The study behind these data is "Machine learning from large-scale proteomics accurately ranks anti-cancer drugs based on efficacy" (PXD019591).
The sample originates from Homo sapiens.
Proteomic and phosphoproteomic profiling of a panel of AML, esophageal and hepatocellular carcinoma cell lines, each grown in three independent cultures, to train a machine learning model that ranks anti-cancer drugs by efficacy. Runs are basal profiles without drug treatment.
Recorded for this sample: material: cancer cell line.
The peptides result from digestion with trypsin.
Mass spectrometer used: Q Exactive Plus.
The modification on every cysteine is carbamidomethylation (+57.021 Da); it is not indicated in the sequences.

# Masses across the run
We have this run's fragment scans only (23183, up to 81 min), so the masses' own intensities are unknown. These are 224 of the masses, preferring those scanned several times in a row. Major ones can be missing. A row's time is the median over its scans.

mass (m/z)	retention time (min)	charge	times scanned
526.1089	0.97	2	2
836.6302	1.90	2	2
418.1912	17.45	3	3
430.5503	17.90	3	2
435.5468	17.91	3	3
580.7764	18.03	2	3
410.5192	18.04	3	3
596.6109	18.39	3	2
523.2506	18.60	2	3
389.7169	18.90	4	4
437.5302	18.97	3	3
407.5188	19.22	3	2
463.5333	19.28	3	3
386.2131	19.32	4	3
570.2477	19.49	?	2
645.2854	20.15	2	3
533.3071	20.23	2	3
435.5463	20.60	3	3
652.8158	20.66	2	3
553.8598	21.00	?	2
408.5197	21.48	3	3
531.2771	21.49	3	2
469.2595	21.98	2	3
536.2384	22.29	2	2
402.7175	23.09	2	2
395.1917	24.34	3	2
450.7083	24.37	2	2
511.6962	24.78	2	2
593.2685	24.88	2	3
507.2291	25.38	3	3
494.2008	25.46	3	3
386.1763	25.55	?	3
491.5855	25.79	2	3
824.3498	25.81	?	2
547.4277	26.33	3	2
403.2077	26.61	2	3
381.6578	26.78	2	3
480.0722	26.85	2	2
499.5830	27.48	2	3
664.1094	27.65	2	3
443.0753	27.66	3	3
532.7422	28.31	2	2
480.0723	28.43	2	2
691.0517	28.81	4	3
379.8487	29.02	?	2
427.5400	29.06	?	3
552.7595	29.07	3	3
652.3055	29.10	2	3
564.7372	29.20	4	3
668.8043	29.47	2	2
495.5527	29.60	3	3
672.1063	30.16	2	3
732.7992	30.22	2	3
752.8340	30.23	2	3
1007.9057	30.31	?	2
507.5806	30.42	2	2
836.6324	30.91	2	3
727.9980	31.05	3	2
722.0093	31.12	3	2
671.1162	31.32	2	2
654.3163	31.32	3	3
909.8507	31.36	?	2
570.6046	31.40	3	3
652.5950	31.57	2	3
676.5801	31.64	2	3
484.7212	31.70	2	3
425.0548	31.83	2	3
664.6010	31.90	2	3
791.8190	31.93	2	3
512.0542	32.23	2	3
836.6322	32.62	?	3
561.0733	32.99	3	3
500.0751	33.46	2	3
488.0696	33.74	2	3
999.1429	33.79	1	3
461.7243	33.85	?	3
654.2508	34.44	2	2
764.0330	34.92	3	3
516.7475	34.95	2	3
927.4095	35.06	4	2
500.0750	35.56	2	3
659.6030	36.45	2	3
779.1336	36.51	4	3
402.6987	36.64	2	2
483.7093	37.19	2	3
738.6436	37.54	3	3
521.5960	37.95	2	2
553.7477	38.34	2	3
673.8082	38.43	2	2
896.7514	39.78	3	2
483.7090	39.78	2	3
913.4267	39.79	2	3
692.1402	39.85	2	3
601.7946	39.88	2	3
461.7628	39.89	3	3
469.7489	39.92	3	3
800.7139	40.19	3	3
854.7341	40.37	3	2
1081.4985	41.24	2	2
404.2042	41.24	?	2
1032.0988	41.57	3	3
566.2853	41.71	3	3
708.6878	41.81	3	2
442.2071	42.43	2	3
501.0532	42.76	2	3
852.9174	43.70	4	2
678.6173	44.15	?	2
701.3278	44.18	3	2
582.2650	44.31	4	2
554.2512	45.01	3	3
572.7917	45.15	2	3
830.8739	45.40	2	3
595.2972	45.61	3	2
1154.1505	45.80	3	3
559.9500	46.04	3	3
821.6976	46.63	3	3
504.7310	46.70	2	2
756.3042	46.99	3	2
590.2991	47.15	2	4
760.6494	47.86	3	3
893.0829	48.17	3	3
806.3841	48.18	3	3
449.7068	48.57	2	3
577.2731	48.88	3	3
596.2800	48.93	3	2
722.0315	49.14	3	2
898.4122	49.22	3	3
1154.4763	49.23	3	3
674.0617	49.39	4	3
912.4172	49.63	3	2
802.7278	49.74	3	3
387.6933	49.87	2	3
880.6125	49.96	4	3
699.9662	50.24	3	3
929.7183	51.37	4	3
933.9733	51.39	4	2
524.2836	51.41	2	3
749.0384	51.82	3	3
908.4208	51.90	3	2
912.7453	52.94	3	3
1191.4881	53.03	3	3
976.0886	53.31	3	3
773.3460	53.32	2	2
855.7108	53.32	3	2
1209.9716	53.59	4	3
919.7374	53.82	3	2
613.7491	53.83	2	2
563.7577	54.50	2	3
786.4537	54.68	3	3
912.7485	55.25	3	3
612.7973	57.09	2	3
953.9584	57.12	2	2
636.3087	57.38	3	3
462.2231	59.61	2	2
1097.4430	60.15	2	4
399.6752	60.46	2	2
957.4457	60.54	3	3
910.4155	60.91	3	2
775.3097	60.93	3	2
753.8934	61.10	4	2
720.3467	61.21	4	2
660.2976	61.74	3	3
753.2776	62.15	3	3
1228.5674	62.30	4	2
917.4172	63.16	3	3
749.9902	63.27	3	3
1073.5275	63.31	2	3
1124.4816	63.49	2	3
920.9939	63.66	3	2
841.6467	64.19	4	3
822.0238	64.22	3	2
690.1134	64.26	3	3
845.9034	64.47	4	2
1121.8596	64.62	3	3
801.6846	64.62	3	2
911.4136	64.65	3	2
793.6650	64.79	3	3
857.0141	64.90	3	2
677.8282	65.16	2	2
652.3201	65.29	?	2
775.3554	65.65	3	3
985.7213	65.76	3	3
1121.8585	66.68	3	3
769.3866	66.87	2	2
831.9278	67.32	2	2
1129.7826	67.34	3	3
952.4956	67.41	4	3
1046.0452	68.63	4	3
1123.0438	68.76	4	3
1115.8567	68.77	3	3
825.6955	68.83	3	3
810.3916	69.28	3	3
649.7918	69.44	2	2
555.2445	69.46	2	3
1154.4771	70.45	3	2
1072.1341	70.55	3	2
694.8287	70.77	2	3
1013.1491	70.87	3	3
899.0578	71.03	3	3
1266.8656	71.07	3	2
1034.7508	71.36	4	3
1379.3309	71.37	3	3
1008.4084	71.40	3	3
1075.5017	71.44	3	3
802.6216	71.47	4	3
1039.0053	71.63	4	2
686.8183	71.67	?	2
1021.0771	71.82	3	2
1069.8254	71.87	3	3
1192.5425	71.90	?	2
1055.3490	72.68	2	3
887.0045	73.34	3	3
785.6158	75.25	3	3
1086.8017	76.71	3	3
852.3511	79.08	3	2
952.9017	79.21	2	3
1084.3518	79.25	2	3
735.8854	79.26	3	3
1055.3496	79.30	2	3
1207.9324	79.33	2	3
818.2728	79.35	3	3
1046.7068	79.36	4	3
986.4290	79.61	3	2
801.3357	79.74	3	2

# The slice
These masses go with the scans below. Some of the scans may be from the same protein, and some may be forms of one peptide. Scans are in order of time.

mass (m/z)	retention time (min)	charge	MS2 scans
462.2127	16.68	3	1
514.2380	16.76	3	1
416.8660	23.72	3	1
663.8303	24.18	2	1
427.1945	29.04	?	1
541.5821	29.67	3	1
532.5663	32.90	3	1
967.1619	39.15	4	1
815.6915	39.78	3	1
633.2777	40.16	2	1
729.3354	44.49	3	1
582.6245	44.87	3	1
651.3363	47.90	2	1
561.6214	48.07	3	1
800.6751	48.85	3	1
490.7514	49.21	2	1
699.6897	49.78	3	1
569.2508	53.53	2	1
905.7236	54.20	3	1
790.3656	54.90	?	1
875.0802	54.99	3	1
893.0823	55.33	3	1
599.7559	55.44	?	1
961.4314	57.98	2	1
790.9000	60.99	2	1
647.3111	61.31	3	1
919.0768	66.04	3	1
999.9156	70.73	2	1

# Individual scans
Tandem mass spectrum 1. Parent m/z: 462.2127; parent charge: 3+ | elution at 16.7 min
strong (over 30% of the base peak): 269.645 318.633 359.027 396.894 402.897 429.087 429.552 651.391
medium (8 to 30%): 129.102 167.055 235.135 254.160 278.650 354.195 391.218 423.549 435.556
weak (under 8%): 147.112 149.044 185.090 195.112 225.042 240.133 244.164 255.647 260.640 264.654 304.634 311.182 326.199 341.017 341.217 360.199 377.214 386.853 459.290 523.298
Top candidate: SRS[Phospho]RS[Phospho]PGRPPK
Confidence: weak, 55%
Other possibilities: S[Phospho]RSRS[Phospho]PGRPPK [weak, 45%]
Peak labels for the leading candidate:
y1-H2O 129.102
y1 147.112
b4-H3PO4^2 235.135
y2 244.164
int PGR 311.182
b5-H3PO4^2 318.633
y6^2 326.199
y3 341.217
parent-H3PO4^3 429.552
y6 651.391

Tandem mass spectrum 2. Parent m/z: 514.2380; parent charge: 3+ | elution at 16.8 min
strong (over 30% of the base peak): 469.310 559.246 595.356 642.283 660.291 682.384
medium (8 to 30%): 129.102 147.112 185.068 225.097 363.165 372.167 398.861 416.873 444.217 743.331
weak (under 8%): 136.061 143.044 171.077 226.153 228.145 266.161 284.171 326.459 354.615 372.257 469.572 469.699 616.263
Top candidate: RASEDTTSGS[Phospho]PPKK
Confidence: strong, 95%
Other possibilities: -
Peak labels:
y1-H2O 129.102
y1 147.112
int PK 226.153
b2 228.145
b7-H2O^2 372.167
y3 372.257
b4 444.217
y4 469.310
b5 559.246
y6-H3PO4 595.356
b6-H2O 642.283
b6 660.291
y7-H3PO4 682.384
b7-H2O 743.331

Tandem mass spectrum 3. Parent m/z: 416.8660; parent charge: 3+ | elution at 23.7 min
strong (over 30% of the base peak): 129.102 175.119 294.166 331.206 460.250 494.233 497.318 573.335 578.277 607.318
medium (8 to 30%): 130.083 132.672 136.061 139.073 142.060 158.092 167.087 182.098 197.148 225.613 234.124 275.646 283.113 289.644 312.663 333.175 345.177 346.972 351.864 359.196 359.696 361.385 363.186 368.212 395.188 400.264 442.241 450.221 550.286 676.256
Top candidate: RHS[Phospho]SQIEGVR
Confidence: strong, 90%
Other possibilities: RHSS[Phospho]QIEGVR [very weak, 10%]
Peak labels for the leading candidate:
b2-NH3^2 139.073
y1-NH3 158.092
y1 175.119
b3-H3PO4^2 182.098
b4-H3PO4^2 225.613
b5-H3PO4^2 289.644
b2 294.166
y3 331.206
b3-H3PO4 363.186
y4-H2O 442.241
b4-H3PO4 450.221
y4 460.250
y5 573.335
b5-H3PO4 578.277
b5 676.256

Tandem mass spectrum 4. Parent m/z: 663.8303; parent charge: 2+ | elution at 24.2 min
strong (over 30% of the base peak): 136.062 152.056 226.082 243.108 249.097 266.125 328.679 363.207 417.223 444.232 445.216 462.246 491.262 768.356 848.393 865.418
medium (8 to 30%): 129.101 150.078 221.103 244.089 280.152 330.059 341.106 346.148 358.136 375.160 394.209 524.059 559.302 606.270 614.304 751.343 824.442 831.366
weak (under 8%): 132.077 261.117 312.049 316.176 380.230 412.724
Top candidate: QHPVPPPAQNQN
Confidence: very strong, 99%
Other possibilities: -
Peak labels:
y2-H2O 243.108
y2-NH3 244.089
b2-NH3 249.097
y2 261.117
b2 266.125
b6^2 328.679
b3-NH3 346.148
y3-NH3 358.136
y3 375.160
int PPAQ 394.209
b8^2 412.724
b4-H2O 444.232
b4-NH3 445.216
b4 462.246
int PPPAQ 491.262
b5 559.302
y7-NH3 751.343
y7 768.356
b8 824.442
y8-NH3 848.393
y8 865.418

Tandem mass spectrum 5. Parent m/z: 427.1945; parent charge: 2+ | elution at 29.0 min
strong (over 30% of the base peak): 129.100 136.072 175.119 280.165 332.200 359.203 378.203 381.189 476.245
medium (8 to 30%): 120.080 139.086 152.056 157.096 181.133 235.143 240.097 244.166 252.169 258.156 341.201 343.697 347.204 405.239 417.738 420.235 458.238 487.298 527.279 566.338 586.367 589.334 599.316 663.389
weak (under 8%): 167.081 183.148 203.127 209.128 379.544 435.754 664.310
Top candidate: S[Phospho]PLEATR
Confidence: very strong, 99%
Other possibilities: -
Peak labels:
b2-H3PO4 167.081
y1 175.119
y2-H2O 258.156
b3-H3PO4 280.165
y6^2 343.697
y3 347.204
parent-H3PO4^2 378.203
y4-H2O 458.238
y4 476.245
y5 589.334

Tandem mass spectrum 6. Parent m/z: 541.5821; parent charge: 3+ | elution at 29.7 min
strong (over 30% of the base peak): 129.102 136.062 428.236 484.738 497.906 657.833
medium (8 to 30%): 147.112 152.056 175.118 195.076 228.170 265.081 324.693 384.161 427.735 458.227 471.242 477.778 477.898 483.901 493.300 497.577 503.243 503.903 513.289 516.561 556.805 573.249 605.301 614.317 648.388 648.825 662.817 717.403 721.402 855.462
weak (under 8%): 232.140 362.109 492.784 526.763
Top candidate: NPSDSAVHS[Phospho]PFTKR
Confidence: strong, 90%
Other possibilities: -
Peak labels:
y1 175.118
b2-NH3 195.076
y5^2 324.693
y7-H3PO4^2 427.735
y10^2 605.301
y5 648.388
y11^2 662.817
y6-H3PO4 717.403

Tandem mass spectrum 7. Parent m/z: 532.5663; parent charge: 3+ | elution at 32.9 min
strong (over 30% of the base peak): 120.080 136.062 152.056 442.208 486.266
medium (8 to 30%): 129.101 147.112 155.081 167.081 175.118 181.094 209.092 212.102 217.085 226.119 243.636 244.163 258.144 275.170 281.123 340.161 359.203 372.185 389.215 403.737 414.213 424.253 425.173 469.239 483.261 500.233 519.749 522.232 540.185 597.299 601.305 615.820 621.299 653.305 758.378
Top candidate: FS[Phospho]PGAPGGSGSQPNQK
Confidence: strong, 85%
Other possibilities: -
Peak labels:
Imm-F 120.080
y1-H2O 129.101
y1 147.112
int PG 155.081
int PN 212.102
int QP 226.119
y4^2 243.636
y2-NH3 258.144
y2 275.170
int QPN 340.161
y3-NH3 372.185
y3 389.215
b5-H3PO4 442.208
y4-NH3 469.239
y4 486.266
y11-H2O^2 519.749
b5 540.185
y5-NH3 597.299
b8-H3PO4 653.305
y7 758.378

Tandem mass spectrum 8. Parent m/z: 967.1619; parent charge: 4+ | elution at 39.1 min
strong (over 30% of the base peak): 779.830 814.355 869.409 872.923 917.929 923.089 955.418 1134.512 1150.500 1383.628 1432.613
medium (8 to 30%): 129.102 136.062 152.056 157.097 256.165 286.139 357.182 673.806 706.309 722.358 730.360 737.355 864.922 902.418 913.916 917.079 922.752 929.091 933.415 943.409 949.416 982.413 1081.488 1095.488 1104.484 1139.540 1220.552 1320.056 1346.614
Top candidate: VGVEASEETPQTSSSSARPGT[Phospho]PS[Phospho]DHQSQEASQFER with an M+2 precursor
Confidence: very weak, 15%
Other possibilities: VGVEASEETPQTS[Phospho]SSSARPGTPS[Phospho]DHQSQEASQFER with an M+2 precursor [very weak, 10%]; VGVEASEETPQTSSSS[Phospho]ARPGTPS[Phospho]DHQSQEASQFER with an M+2 precursor [very weak, 10%]; VGVEASEETPQTSS[Phospho]SSARPGTPS[Phospho]DHQSQEASQFER with an M+2 precursor [very weak, 10%]
Peak labels for the leading candidate:
a2 129.102
b2 157.097
b3 256.165
int GVE 286.139
y11^2 673.806
y6 737.355
y14-H3PO4^2 814.355
y9 1081.488
y24-H3PO4^2 1320.056
y11 1346.614
y26-H3PO4^2 1432.613

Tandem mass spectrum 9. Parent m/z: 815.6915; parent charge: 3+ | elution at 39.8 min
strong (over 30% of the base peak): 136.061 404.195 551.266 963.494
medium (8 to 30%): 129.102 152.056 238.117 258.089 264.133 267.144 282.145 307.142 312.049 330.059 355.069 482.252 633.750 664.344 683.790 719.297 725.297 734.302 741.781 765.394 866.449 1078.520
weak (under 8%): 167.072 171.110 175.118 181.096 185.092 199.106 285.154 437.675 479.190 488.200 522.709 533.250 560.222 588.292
Top candidate: KSS[Phospho]PSHSTTSGETDPTTIFPCK
Confidence: weak, 50%
Other possibilities: KS[Phospho]SPSHSTTSGETDPTTIFPCK [very weak, 10%]; KSSPS[Phospho]HSTTSGETDPTTIFPCK [very weak, 10%]; KSSPSHS[Phospho]TTSGETDPTTIFPCK [very weak, 5%]
Peak labels for the leading candidate:
y1-H2O 129.102
int PS 185.092
b2-NH3 199.106
int PC 258.089
b3-H3PO4 285.154
y2 307.142
y3 404.195
b8-H2O^2 437.675
y8^2 482.252
b9-H2O^2 488.200
y4-H2O 533.250
y4 551.266
b11-H2O^2 560.222
b12^2 633.750
y5 664.344
b14^2 741.781
y6 765.394
y7 866.449
y8 963.494
y9 1078.520

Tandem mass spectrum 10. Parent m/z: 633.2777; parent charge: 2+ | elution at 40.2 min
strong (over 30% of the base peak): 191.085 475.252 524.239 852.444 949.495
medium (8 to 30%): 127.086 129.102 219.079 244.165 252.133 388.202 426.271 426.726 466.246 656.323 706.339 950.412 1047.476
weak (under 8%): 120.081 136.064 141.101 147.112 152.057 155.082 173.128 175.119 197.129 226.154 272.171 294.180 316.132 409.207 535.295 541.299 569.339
Top candidate: M[Oxidation]APPVDDLS[Phospho]PK
Confidence: very strong, 99%
Other possibilities: -
Peak labels:
y1-H2O 129.102
y1 147.112
b2-CH4SO 155.082
a2 191.085
int PV 197.129
b2 219.079
y2-H2O 226.154
y2 244.165
b3-CH4SO 252.133
int PPV 294.180
b3 316.132
int PPVD 409.207
y4-H3PO4 426.271
y8-H3PO4^2 426.726
y9-H3PO4^2 475.252
y5-H3PO4 541.299
y6-H3PO4 656.323
y8-H3PO4 852.444
y9-H3PO4 949.495
y8 950.412
y9 1047.476

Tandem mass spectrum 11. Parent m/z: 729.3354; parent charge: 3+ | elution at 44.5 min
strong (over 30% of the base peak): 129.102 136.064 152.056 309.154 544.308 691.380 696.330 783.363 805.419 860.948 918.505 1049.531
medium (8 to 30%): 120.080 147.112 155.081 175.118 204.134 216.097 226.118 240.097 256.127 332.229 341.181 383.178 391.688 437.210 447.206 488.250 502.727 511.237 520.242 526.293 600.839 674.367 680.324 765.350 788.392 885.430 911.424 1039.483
Top candidate: T[Phospho]PQQTSASQQMLNFPDKGK
Confidence: strong, 85%
Other possibilities: TPQQTS[Phospho]ASQQMLNFPDKGK [very weak, 5%]
Peak labels for the leading candidate:
Imm-F 120.080
y1-H2O 129.102
y1 147.112
y2 204.134
int SQ 216.097
int PQ 226.118
b3-H3PO4 309.154
y3 332.229
int PDK 341.181
b4-H3PO4 437.210
int FPDK 488.250
y5-H2O 526.293
y5 544.308
y6 691.380
b7-H3PO4 696.330
b8-H3PO4 783.363
y7-NH3 788.392
y7 805.419
b9-H3PO4 911.424
y8 918.505
b10-H3PO4 1039.483
y9 1049.531

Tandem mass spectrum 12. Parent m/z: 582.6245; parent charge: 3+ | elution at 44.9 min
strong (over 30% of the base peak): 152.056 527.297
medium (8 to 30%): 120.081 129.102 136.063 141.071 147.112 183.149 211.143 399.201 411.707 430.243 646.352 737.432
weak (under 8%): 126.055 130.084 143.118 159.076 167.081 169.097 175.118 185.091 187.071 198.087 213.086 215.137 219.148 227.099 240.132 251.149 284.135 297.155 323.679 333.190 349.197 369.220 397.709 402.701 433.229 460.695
Top candidate: SSTKPAAGGT[Phospho]APLPPWK
Confidence: weak, 55%
Other possibilities: SS[Phospho]TKPAAGGTAPLPPWK [very weak, 10%]; S[Phospho]STKPAAGGTAPLPPWK [very weak, 10%]; SST[Phospho]KPAAGGTAPLPPWK [very weak, 10%]
Peak labels for the leading candidate:
y1-H2O 129.102
y1-NH3 130.084
y1 147.112
int PAA 240.132
int PAAG 297.155
y2 333.190
y6^2 369.220
y3 430.243
b10-H2O^2 460.695
y4 527.297
y6 737.432

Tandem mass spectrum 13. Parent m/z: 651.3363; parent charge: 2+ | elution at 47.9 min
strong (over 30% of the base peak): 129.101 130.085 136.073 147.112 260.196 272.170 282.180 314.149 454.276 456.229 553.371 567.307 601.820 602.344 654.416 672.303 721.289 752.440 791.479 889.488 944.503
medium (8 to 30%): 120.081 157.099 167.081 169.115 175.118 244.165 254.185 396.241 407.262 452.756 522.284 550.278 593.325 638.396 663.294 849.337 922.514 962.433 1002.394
Top candidate: S[Phospho]LVMHTPPVLK
Confidence: very strong, 99%
Other possibilities: -
Peak labels:
y1-H2O 129.101
y1-NH3 130.085
y1 147.112
y2 260.196
b3-H3PO4 282.180
y7^2 396.241
int PPVL 407.262
y8-H2O^2 452.756
b5-H3PO4 550.278
y5 553.371
parent-H3PO4^2 602.344
y6 654.416
y7 791.479
y8 922.514
b9-H3PO4 944.503

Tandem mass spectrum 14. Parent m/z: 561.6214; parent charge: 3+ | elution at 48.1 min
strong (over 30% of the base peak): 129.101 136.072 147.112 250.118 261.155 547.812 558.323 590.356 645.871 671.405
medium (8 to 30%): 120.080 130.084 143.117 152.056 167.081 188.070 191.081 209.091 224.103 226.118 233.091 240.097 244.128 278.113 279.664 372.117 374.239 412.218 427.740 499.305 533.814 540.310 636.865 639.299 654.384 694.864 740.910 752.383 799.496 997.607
Top candidate: NYQLS[Phospho]PTKLPSINK
Confidence: very strong, 99%
Other possibilities: -
Peak labels:
y1-H2O 129.101
y1-NH3 130.084
y1 147.112
y2-NH3 244.128
a2 250.118
y2 261.155
b2 278.113
y5^2 279.664
y3 374.239
int PSIN 412.218
y9^2 499.305
y10-H3PO4^2 533.814
y5-H2O 540.310
y5 558.323
y11-H3PO4^2 590.356
y6-NH3 654.384
y6 671.405
y12-NH3^2 694.864
y7 799.496
y9 997.607

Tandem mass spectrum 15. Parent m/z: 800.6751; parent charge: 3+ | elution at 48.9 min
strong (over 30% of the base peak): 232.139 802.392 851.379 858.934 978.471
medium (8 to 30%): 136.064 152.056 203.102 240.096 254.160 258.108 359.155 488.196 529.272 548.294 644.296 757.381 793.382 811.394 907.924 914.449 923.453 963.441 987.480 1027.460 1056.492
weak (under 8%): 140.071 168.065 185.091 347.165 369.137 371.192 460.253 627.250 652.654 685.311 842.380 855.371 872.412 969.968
Top candidate: TEQELPRPQS[Phospho]PSDLDS[Phospho]LDGR
Confidence: very strong, 99%
Other possibilities: -
Peak labels:
a2 203.102
y2 232.139
y3 347.165
b3 359.155
int QEL 371.192
y4 460.253
b4 488.196
y5-H3PO4 529.272
y5 627.250
y6-H3PO4 644.296
y7-H3PO4 757.381
y15-H3PO4^2 851.379
y7 855.371
y8-H3PO4 872.412
y16-H3PO4^2 907.924
y10-H3PO4 1056.492

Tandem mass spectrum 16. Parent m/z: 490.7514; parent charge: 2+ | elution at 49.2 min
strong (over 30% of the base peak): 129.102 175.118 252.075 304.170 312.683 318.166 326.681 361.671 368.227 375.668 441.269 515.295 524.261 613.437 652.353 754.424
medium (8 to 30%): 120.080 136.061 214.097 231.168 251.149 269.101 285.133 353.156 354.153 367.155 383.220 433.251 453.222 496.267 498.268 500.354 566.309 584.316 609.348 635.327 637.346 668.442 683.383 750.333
Top candidate: KAVS[Phospho]FHLV
Confidence: very strong, 99%
Other possibilities: -
Peak labels:
Imm-F 120.080
y2 231.168
b6-H3PO4^2 326.681
b6-NH3^2 367.155
y3 368.227
b6^2 375.668
b7-H3PO4^2 383.220
y4 515.295
y5-H3PO4 584.316
b6-H3PO4 652.353
y6-H3PO4 683.383
b6 750.333
y7-H3PO4 754.424

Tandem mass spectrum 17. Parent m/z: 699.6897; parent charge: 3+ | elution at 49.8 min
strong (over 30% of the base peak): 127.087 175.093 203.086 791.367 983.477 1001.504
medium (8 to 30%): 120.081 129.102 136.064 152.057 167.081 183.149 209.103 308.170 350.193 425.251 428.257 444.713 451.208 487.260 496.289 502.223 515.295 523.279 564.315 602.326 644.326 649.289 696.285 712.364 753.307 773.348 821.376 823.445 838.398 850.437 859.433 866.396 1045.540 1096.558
Top candidate: AAFKGDSGGPLLCNNVAHGIV
Confidence: strong, 90%
Other possibilities: -
Peak labels:
Imm-F 120.081
int VAH 308.170
y4 425.251
b10^2 444.713
y5 496.289
b9 791.367
y8 823.445
y9 983.477
b11 1001.504
y10 1096.558

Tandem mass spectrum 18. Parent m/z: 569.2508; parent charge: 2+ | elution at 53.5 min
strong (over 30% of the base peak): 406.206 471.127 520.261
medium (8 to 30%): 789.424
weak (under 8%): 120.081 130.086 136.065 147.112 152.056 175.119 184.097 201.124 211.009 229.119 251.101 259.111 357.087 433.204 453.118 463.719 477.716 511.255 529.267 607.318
Top candidate: not identified

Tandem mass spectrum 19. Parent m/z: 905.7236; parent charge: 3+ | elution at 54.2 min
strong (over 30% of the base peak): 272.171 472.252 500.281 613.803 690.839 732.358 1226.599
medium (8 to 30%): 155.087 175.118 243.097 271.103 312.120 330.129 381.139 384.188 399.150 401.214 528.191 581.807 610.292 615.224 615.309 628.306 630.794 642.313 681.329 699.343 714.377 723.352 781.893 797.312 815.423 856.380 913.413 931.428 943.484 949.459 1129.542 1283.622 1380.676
Top candidate: S[Phospho]NSIDGSNVTVT[Phospho]PGPGEQTVDVEPR
Confidence: very weak, 35%
Other possibilities: SNSIDGS[Phospho]NVTVT[Phospho]PGPGEQTVDVEPR [very weak, 35%]; SNS[Phospho]IDGSNVTVT[Phospho]PGPGEQTVDVEPR [very weak, 30%]
Peak labels for the leading candidate:
y1 175.118
b3-H3PO4 271.103
y2 272.171
b4-H3PO4 384.188
y3 401.214
y4 500.281
y11^2 613.803
y5 615.309
y12^2 642.313
y13^2 690.839
y6 714.377
y14-H3PO4^2 732.358
y15-H3PO4^2 781.893
y7 815.423
b9-H3PO4 856.380
y8 943.484
y10 1129.542
y11 1226.599
y12 1283.622
y13 1380.676

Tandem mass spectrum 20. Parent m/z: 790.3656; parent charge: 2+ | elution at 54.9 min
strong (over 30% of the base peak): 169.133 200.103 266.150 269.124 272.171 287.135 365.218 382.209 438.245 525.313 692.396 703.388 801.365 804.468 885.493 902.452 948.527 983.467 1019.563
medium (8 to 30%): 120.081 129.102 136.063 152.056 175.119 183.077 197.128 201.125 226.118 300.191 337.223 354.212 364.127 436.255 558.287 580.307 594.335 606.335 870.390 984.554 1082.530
Top candidate: AQSLVIS[Phospho]PPAPS[Phospho]PR
Confidence: very strong, 99%
Other possibilities: -
Peak labels:
y1 175.119
b2-NH3 183.077
b2 200.103
int PPA 266.150
b3-H2O 269.124
y2 272.171
b3 287.135
int SLV 300.191
b4-H2O 382.209
y4-H3PO4 438.245
y6-H3PO4 606.335
y7-H3PO4 703.388
y7 801.365
y8-H3PO4 870.390
y9-H3PO4 983.467
y10-H3PO4 1082.530

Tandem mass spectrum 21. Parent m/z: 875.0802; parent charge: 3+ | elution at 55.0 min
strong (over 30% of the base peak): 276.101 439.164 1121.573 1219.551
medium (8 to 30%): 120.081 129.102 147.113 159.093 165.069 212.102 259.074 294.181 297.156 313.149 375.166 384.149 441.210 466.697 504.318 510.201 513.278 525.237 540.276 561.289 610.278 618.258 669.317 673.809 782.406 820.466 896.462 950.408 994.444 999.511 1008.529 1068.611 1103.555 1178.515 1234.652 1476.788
Top candidate: M[Oxidation]QYAPNTQVEILPQGHES[Phospho]PIFK
Confidence: very strong, 99%
Other possibilities: -
Peak labels:
Imm-F 120.081
y1-H2O 129.102
y1 147.113
b2-CH4SO 212.102
b2-NH3 259.074
b2 276.101
y2 294.181
int PNT 313.149
b3-CH4SO 375.166
b3 439.164
int PNTQ 441.210
y4 504.318
b4 510.201
int PNTQV 540.276
y10-H3PO4^2 561.289
y10^2 610.278
int PNTQVE 669.317
y8-H3PO4 896.462
b8 950.408
y8 994.444
y18-H3PO4^2 1008.529
y10-H3PO4 1121.573
b10 1178.515
y10 1219.551
y11-H3PO4 1234.652
y13-H3PO4 1476.788

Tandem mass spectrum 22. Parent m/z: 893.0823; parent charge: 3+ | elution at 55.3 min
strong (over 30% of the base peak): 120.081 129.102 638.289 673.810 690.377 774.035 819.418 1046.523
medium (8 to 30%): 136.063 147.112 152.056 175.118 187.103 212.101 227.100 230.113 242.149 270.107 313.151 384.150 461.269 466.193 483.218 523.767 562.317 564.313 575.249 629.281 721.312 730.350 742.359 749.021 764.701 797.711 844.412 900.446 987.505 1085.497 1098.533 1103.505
Top candidate: N[Deamidated]GFSSVQATQLQTTQS[Phospho]VEGATGSAVK
Confidence: strong, 85%
Other possibilities: -
Peak labels:
Imm-F 120.081
y1-H2O 129.102
y1 147.112
int GAT-H2O 212.101
int GAT 230.113
y5 461.269
y6 562.317
b6-H2O 575.249
y8 690.377
b7 721.312
y9 819.418
y11-H3PO4 987.505

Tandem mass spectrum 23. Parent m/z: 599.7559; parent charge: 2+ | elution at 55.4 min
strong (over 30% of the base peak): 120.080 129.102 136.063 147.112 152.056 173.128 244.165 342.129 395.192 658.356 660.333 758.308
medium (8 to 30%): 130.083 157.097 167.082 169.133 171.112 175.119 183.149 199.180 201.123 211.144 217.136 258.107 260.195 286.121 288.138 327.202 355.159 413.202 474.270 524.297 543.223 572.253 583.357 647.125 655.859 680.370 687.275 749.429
Top candidate: [Gln->pyro-Glu]-QETVADFT[Phospho]PK
Confidence: very strong, 99%
Other possibilities: -
Peak labels:
Imm-F 120.080
y1-H2O 129.102
y1 147.112
y2 244.165
y3-H3PO4 327.202
b3 342.129
y4-H3PO4 474.270
y4 572.253
y6-H3PO4 660.333
y5 687.275
y6 758.308

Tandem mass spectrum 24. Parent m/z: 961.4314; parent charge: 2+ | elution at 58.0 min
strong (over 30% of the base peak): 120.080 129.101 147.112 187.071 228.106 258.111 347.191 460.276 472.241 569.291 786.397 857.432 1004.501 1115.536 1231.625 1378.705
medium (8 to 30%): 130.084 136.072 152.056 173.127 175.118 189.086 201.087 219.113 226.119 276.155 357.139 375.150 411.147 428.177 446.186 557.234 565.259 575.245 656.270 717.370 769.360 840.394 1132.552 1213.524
Top candidate: STGEAFVQFAS[Phospho]QEIAEK
Confidence: very strong, 99%
Other possibilities: -
Peak labels:
Imm-F 120.080
y1-H2O 129.101
y1-NH3 130.084
y1 147.112
int GE 187.071
b2 189.086
int EA 201.087
int AF 219.113
y2 276.155
y3 347.191
b4-H2O 357.139
b4 375.150
b5-H2O 428.177
b5 446.186
y4 460.276
b6-H2O 575.245
y6 717.370
y7-H3PO4 786.397
y8-H3PO4 857.432
y9-H3PO4 1004.501
y10-H3PO4 1132.552
y11-H3PO4 1231.625
y12-H3PO4 1378.705

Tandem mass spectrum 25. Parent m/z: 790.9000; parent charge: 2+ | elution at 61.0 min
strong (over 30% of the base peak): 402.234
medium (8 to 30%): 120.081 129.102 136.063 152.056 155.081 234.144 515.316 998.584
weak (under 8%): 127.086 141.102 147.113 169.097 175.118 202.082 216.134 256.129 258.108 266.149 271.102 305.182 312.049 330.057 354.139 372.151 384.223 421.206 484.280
Top candidate: SNS[Phospho]TIQEILIPASK
Confidence: moderate, 70%
Other possibilities: SNST[Phospho]IQEILIPASK [very weak, 25%]
Peak labels for the leading candidate:
y1-H2O 129.102
int PA-CO 141.102
y1 147.113
int PA 169.097
b2 202.082
y2-H2O 216.134
y2 234.144
int PAS 256.129
int QE 258.108
b3-H3PO4 271.102
y3 305.182
b4-H3PO4 372.151
y4-H2O 384.223
y4 402.234
y5 515.316
y9 998.584

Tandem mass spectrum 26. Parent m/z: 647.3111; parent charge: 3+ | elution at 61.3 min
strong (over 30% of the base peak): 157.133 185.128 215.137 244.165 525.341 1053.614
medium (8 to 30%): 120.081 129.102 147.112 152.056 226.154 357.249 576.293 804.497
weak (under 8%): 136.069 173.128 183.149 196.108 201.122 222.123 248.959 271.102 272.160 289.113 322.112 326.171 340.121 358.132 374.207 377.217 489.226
Top candidate: ALSSGGSITS[Phospho]PPLS[Phospho]PALPK
Confidence: weak, 55%
Other possibilities: ALSSGGSIT[Phospho]SPPLS[Phospho]PALPK [very weak, 15%]; ALSSGGS[Phospho]ITSPPLS[Phospho]PALPK [very weak, 10%]; ALSS[Phospho]GGSITSPPLS[Phospho]PALPK [very weak, 5%]
Peak labels for the leading candidate:
y1-H2O 129.102
y1 147.112
a2 157.133
int LS-CO 173.128
b2 185.128
int LS 201.122
int IT 215.137
y2-H2O 226.154
y2 244.165
b3 272.160
int SSGG 289.113
y3 357.249
y5 525.341
y8-H3PO4 804.497

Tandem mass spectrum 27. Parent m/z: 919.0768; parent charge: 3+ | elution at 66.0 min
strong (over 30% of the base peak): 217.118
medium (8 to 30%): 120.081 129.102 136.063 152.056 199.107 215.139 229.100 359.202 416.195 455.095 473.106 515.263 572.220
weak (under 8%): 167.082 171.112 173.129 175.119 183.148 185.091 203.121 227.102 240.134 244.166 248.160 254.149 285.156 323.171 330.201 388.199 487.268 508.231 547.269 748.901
Top candidate: AGGVMVMPEGADTVSRPS[Phospho]PDYPMLPT
Confidence: weak, 40%
Other possibilities: AGGVMVMPEGADTVS[Phospho]RPSPDYPMLPT [very weak, 10%]
Peak labels for the leading candidate:
y2-H2O 199.107
y2 217.118
int PE 227.102
int MP 229.100
b4 285.156
y3 330.201
a5 388.199
b5 416.195
a6 487.268
b6 515.263

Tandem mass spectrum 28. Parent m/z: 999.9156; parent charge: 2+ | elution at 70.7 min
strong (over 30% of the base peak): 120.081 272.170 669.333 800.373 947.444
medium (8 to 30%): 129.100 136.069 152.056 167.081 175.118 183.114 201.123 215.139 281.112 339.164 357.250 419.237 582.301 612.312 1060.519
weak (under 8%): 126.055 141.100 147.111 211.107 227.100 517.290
Top candidate: EVQGNES[Phospho]DLFMSYFPR
Confidence: very strong, 99%
Other possibilities: -
Peak labels:
Imm-F 120.081
y1 175.118
a2 201.123
b2-H2O 211.107
y2 272.170
b3-H2O 339.164
y3 419.237
y4 582.301
y5 669.333
y6 800.373
y7 947.444
y8 1060.519

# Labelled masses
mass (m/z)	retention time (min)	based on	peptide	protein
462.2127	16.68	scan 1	SRS[Phospho]RS[Phospho]PGRPPK (site uncertain)	LBR
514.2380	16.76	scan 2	RASEDTTSGS[Phospho]PPKK	API5
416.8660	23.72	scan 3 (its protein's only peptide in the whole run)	RHS[Phospho]SQIEGVR (site uncertain)	BRWD3 (rests on one peptide)
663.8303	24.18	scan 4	QHPVPPPAQNQN	ZYX
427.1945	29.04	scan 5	S[Phospho]PLEATR	ZNF592
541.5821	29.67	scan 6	NPSDSAVHS[Phospho]PFTKR	UBAP2L
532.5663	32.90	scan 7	FS[Phospho]PGAPGGSGSQPNQK	ZYX
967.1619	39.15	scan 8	VGVEASEETPQTSSSSARPGT[Phospho]PS[Phospho]DHQSQEASQFER with an M+2 precursor (only a guess)	GIGYF2, if the peptide is right
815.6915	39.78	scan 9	KSS[Phospho]PSHSTTSGETDPTTIFPCK (uncertain)	TRERF1, if the peptide is right
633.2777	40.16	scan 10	M[Oxidation]APPVDDLS[Phospho]PK	PHF3
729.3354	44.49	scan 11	T[Phospho]PQQTSASQQMLNFPDKGK (site uncertain)	SMARCC2
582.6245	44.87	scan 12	SSTKPAAGGT[Phospho]APLPPWK (site uncertain)	ZYX
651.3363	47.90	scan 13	S[Phospho]LVMHTPPVLK	MKI67
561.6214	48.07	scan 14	NYQLS[Phospho]PTKLPSINK	NBN
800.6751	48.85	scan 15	TEQELPRPQS[Phospho]PSDLDS[Phospho]LDGR	ATN1
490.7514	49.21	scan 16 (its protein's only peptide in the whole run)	KAVS[Phospho]FHLV	LTV1 (rests on one peptide)
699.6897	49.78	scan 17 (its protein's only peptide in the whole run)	AAFKGDSGGPLLCNNVAHGIV	CTSG (rests on one peptide)
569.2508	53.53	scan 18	not assigned	-
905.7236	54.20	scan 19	S[Phospho]NSIDGSNVTVT[Phospho]PGPGEQTVDVEPR (site uncertain)	TRERF1
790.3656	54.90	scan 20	AQSLVIS[Phospho]PPAPS[Phospho]PR	MKI67
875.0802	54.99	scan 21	M[Oxidation]QYAPNTQVEILPQGHES[Phospho]PIFK	CAPG
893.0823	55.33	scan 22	N[Deamidated]GFSSVQATQLQTTQS[Phospho]VEGATGSAVK	UBAP2L
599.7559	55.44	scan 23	[Gln->pyro-Glu]-QETVADFT[Phospho]PK	PRPF40A
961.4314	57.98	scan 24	STGEAFVQFAS[Phospho]QEIAEK	HNRNPH1 (or a close relative)
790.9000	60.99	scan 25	SNS[Phospho]TIQEILIPASK (site uncertain)	FUBP3
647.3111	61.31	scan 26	ALSSGGSITS[Phospho]PPLS[Phospho]PALPK (site uncertain)	GIGYF2
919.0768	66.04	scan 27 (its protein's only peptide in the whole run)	AGGVMVMPEGADTVSRPS[Phospho]PDYPMLPT (only a guess)	MLLT1, if the peptide is right (rests on one peptide)
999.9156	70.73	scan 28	EVQGNES[Phospho]DLFMSYFPR	CAPG

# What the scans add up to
- Scans 4, 7 and 12: 3 peptides of Zyxin (ZYX, Q15942). These scans cover residues 185-201, 280-295 and 329-340 of its 572 residues.
- Scans 6 and 22: 2 peptides of Ubiquitin-associated protein 2-like (UBAP2L, Q14157). These scans cover residues 408-421 and 619-644 of its 1087 residues.
- Scans 13 and 20: 2 peptides of Proliferation marker protein Ki-67 (MKI67, P46013). These scans cover residues 538-548 and 573-586 of its 3256 residues.
- Scans 21 and 28: 2 peptides of Macrophage-capping protein (CAPG, P40121). These scans cover residues 97-112 and 320-341 of its 348 residues.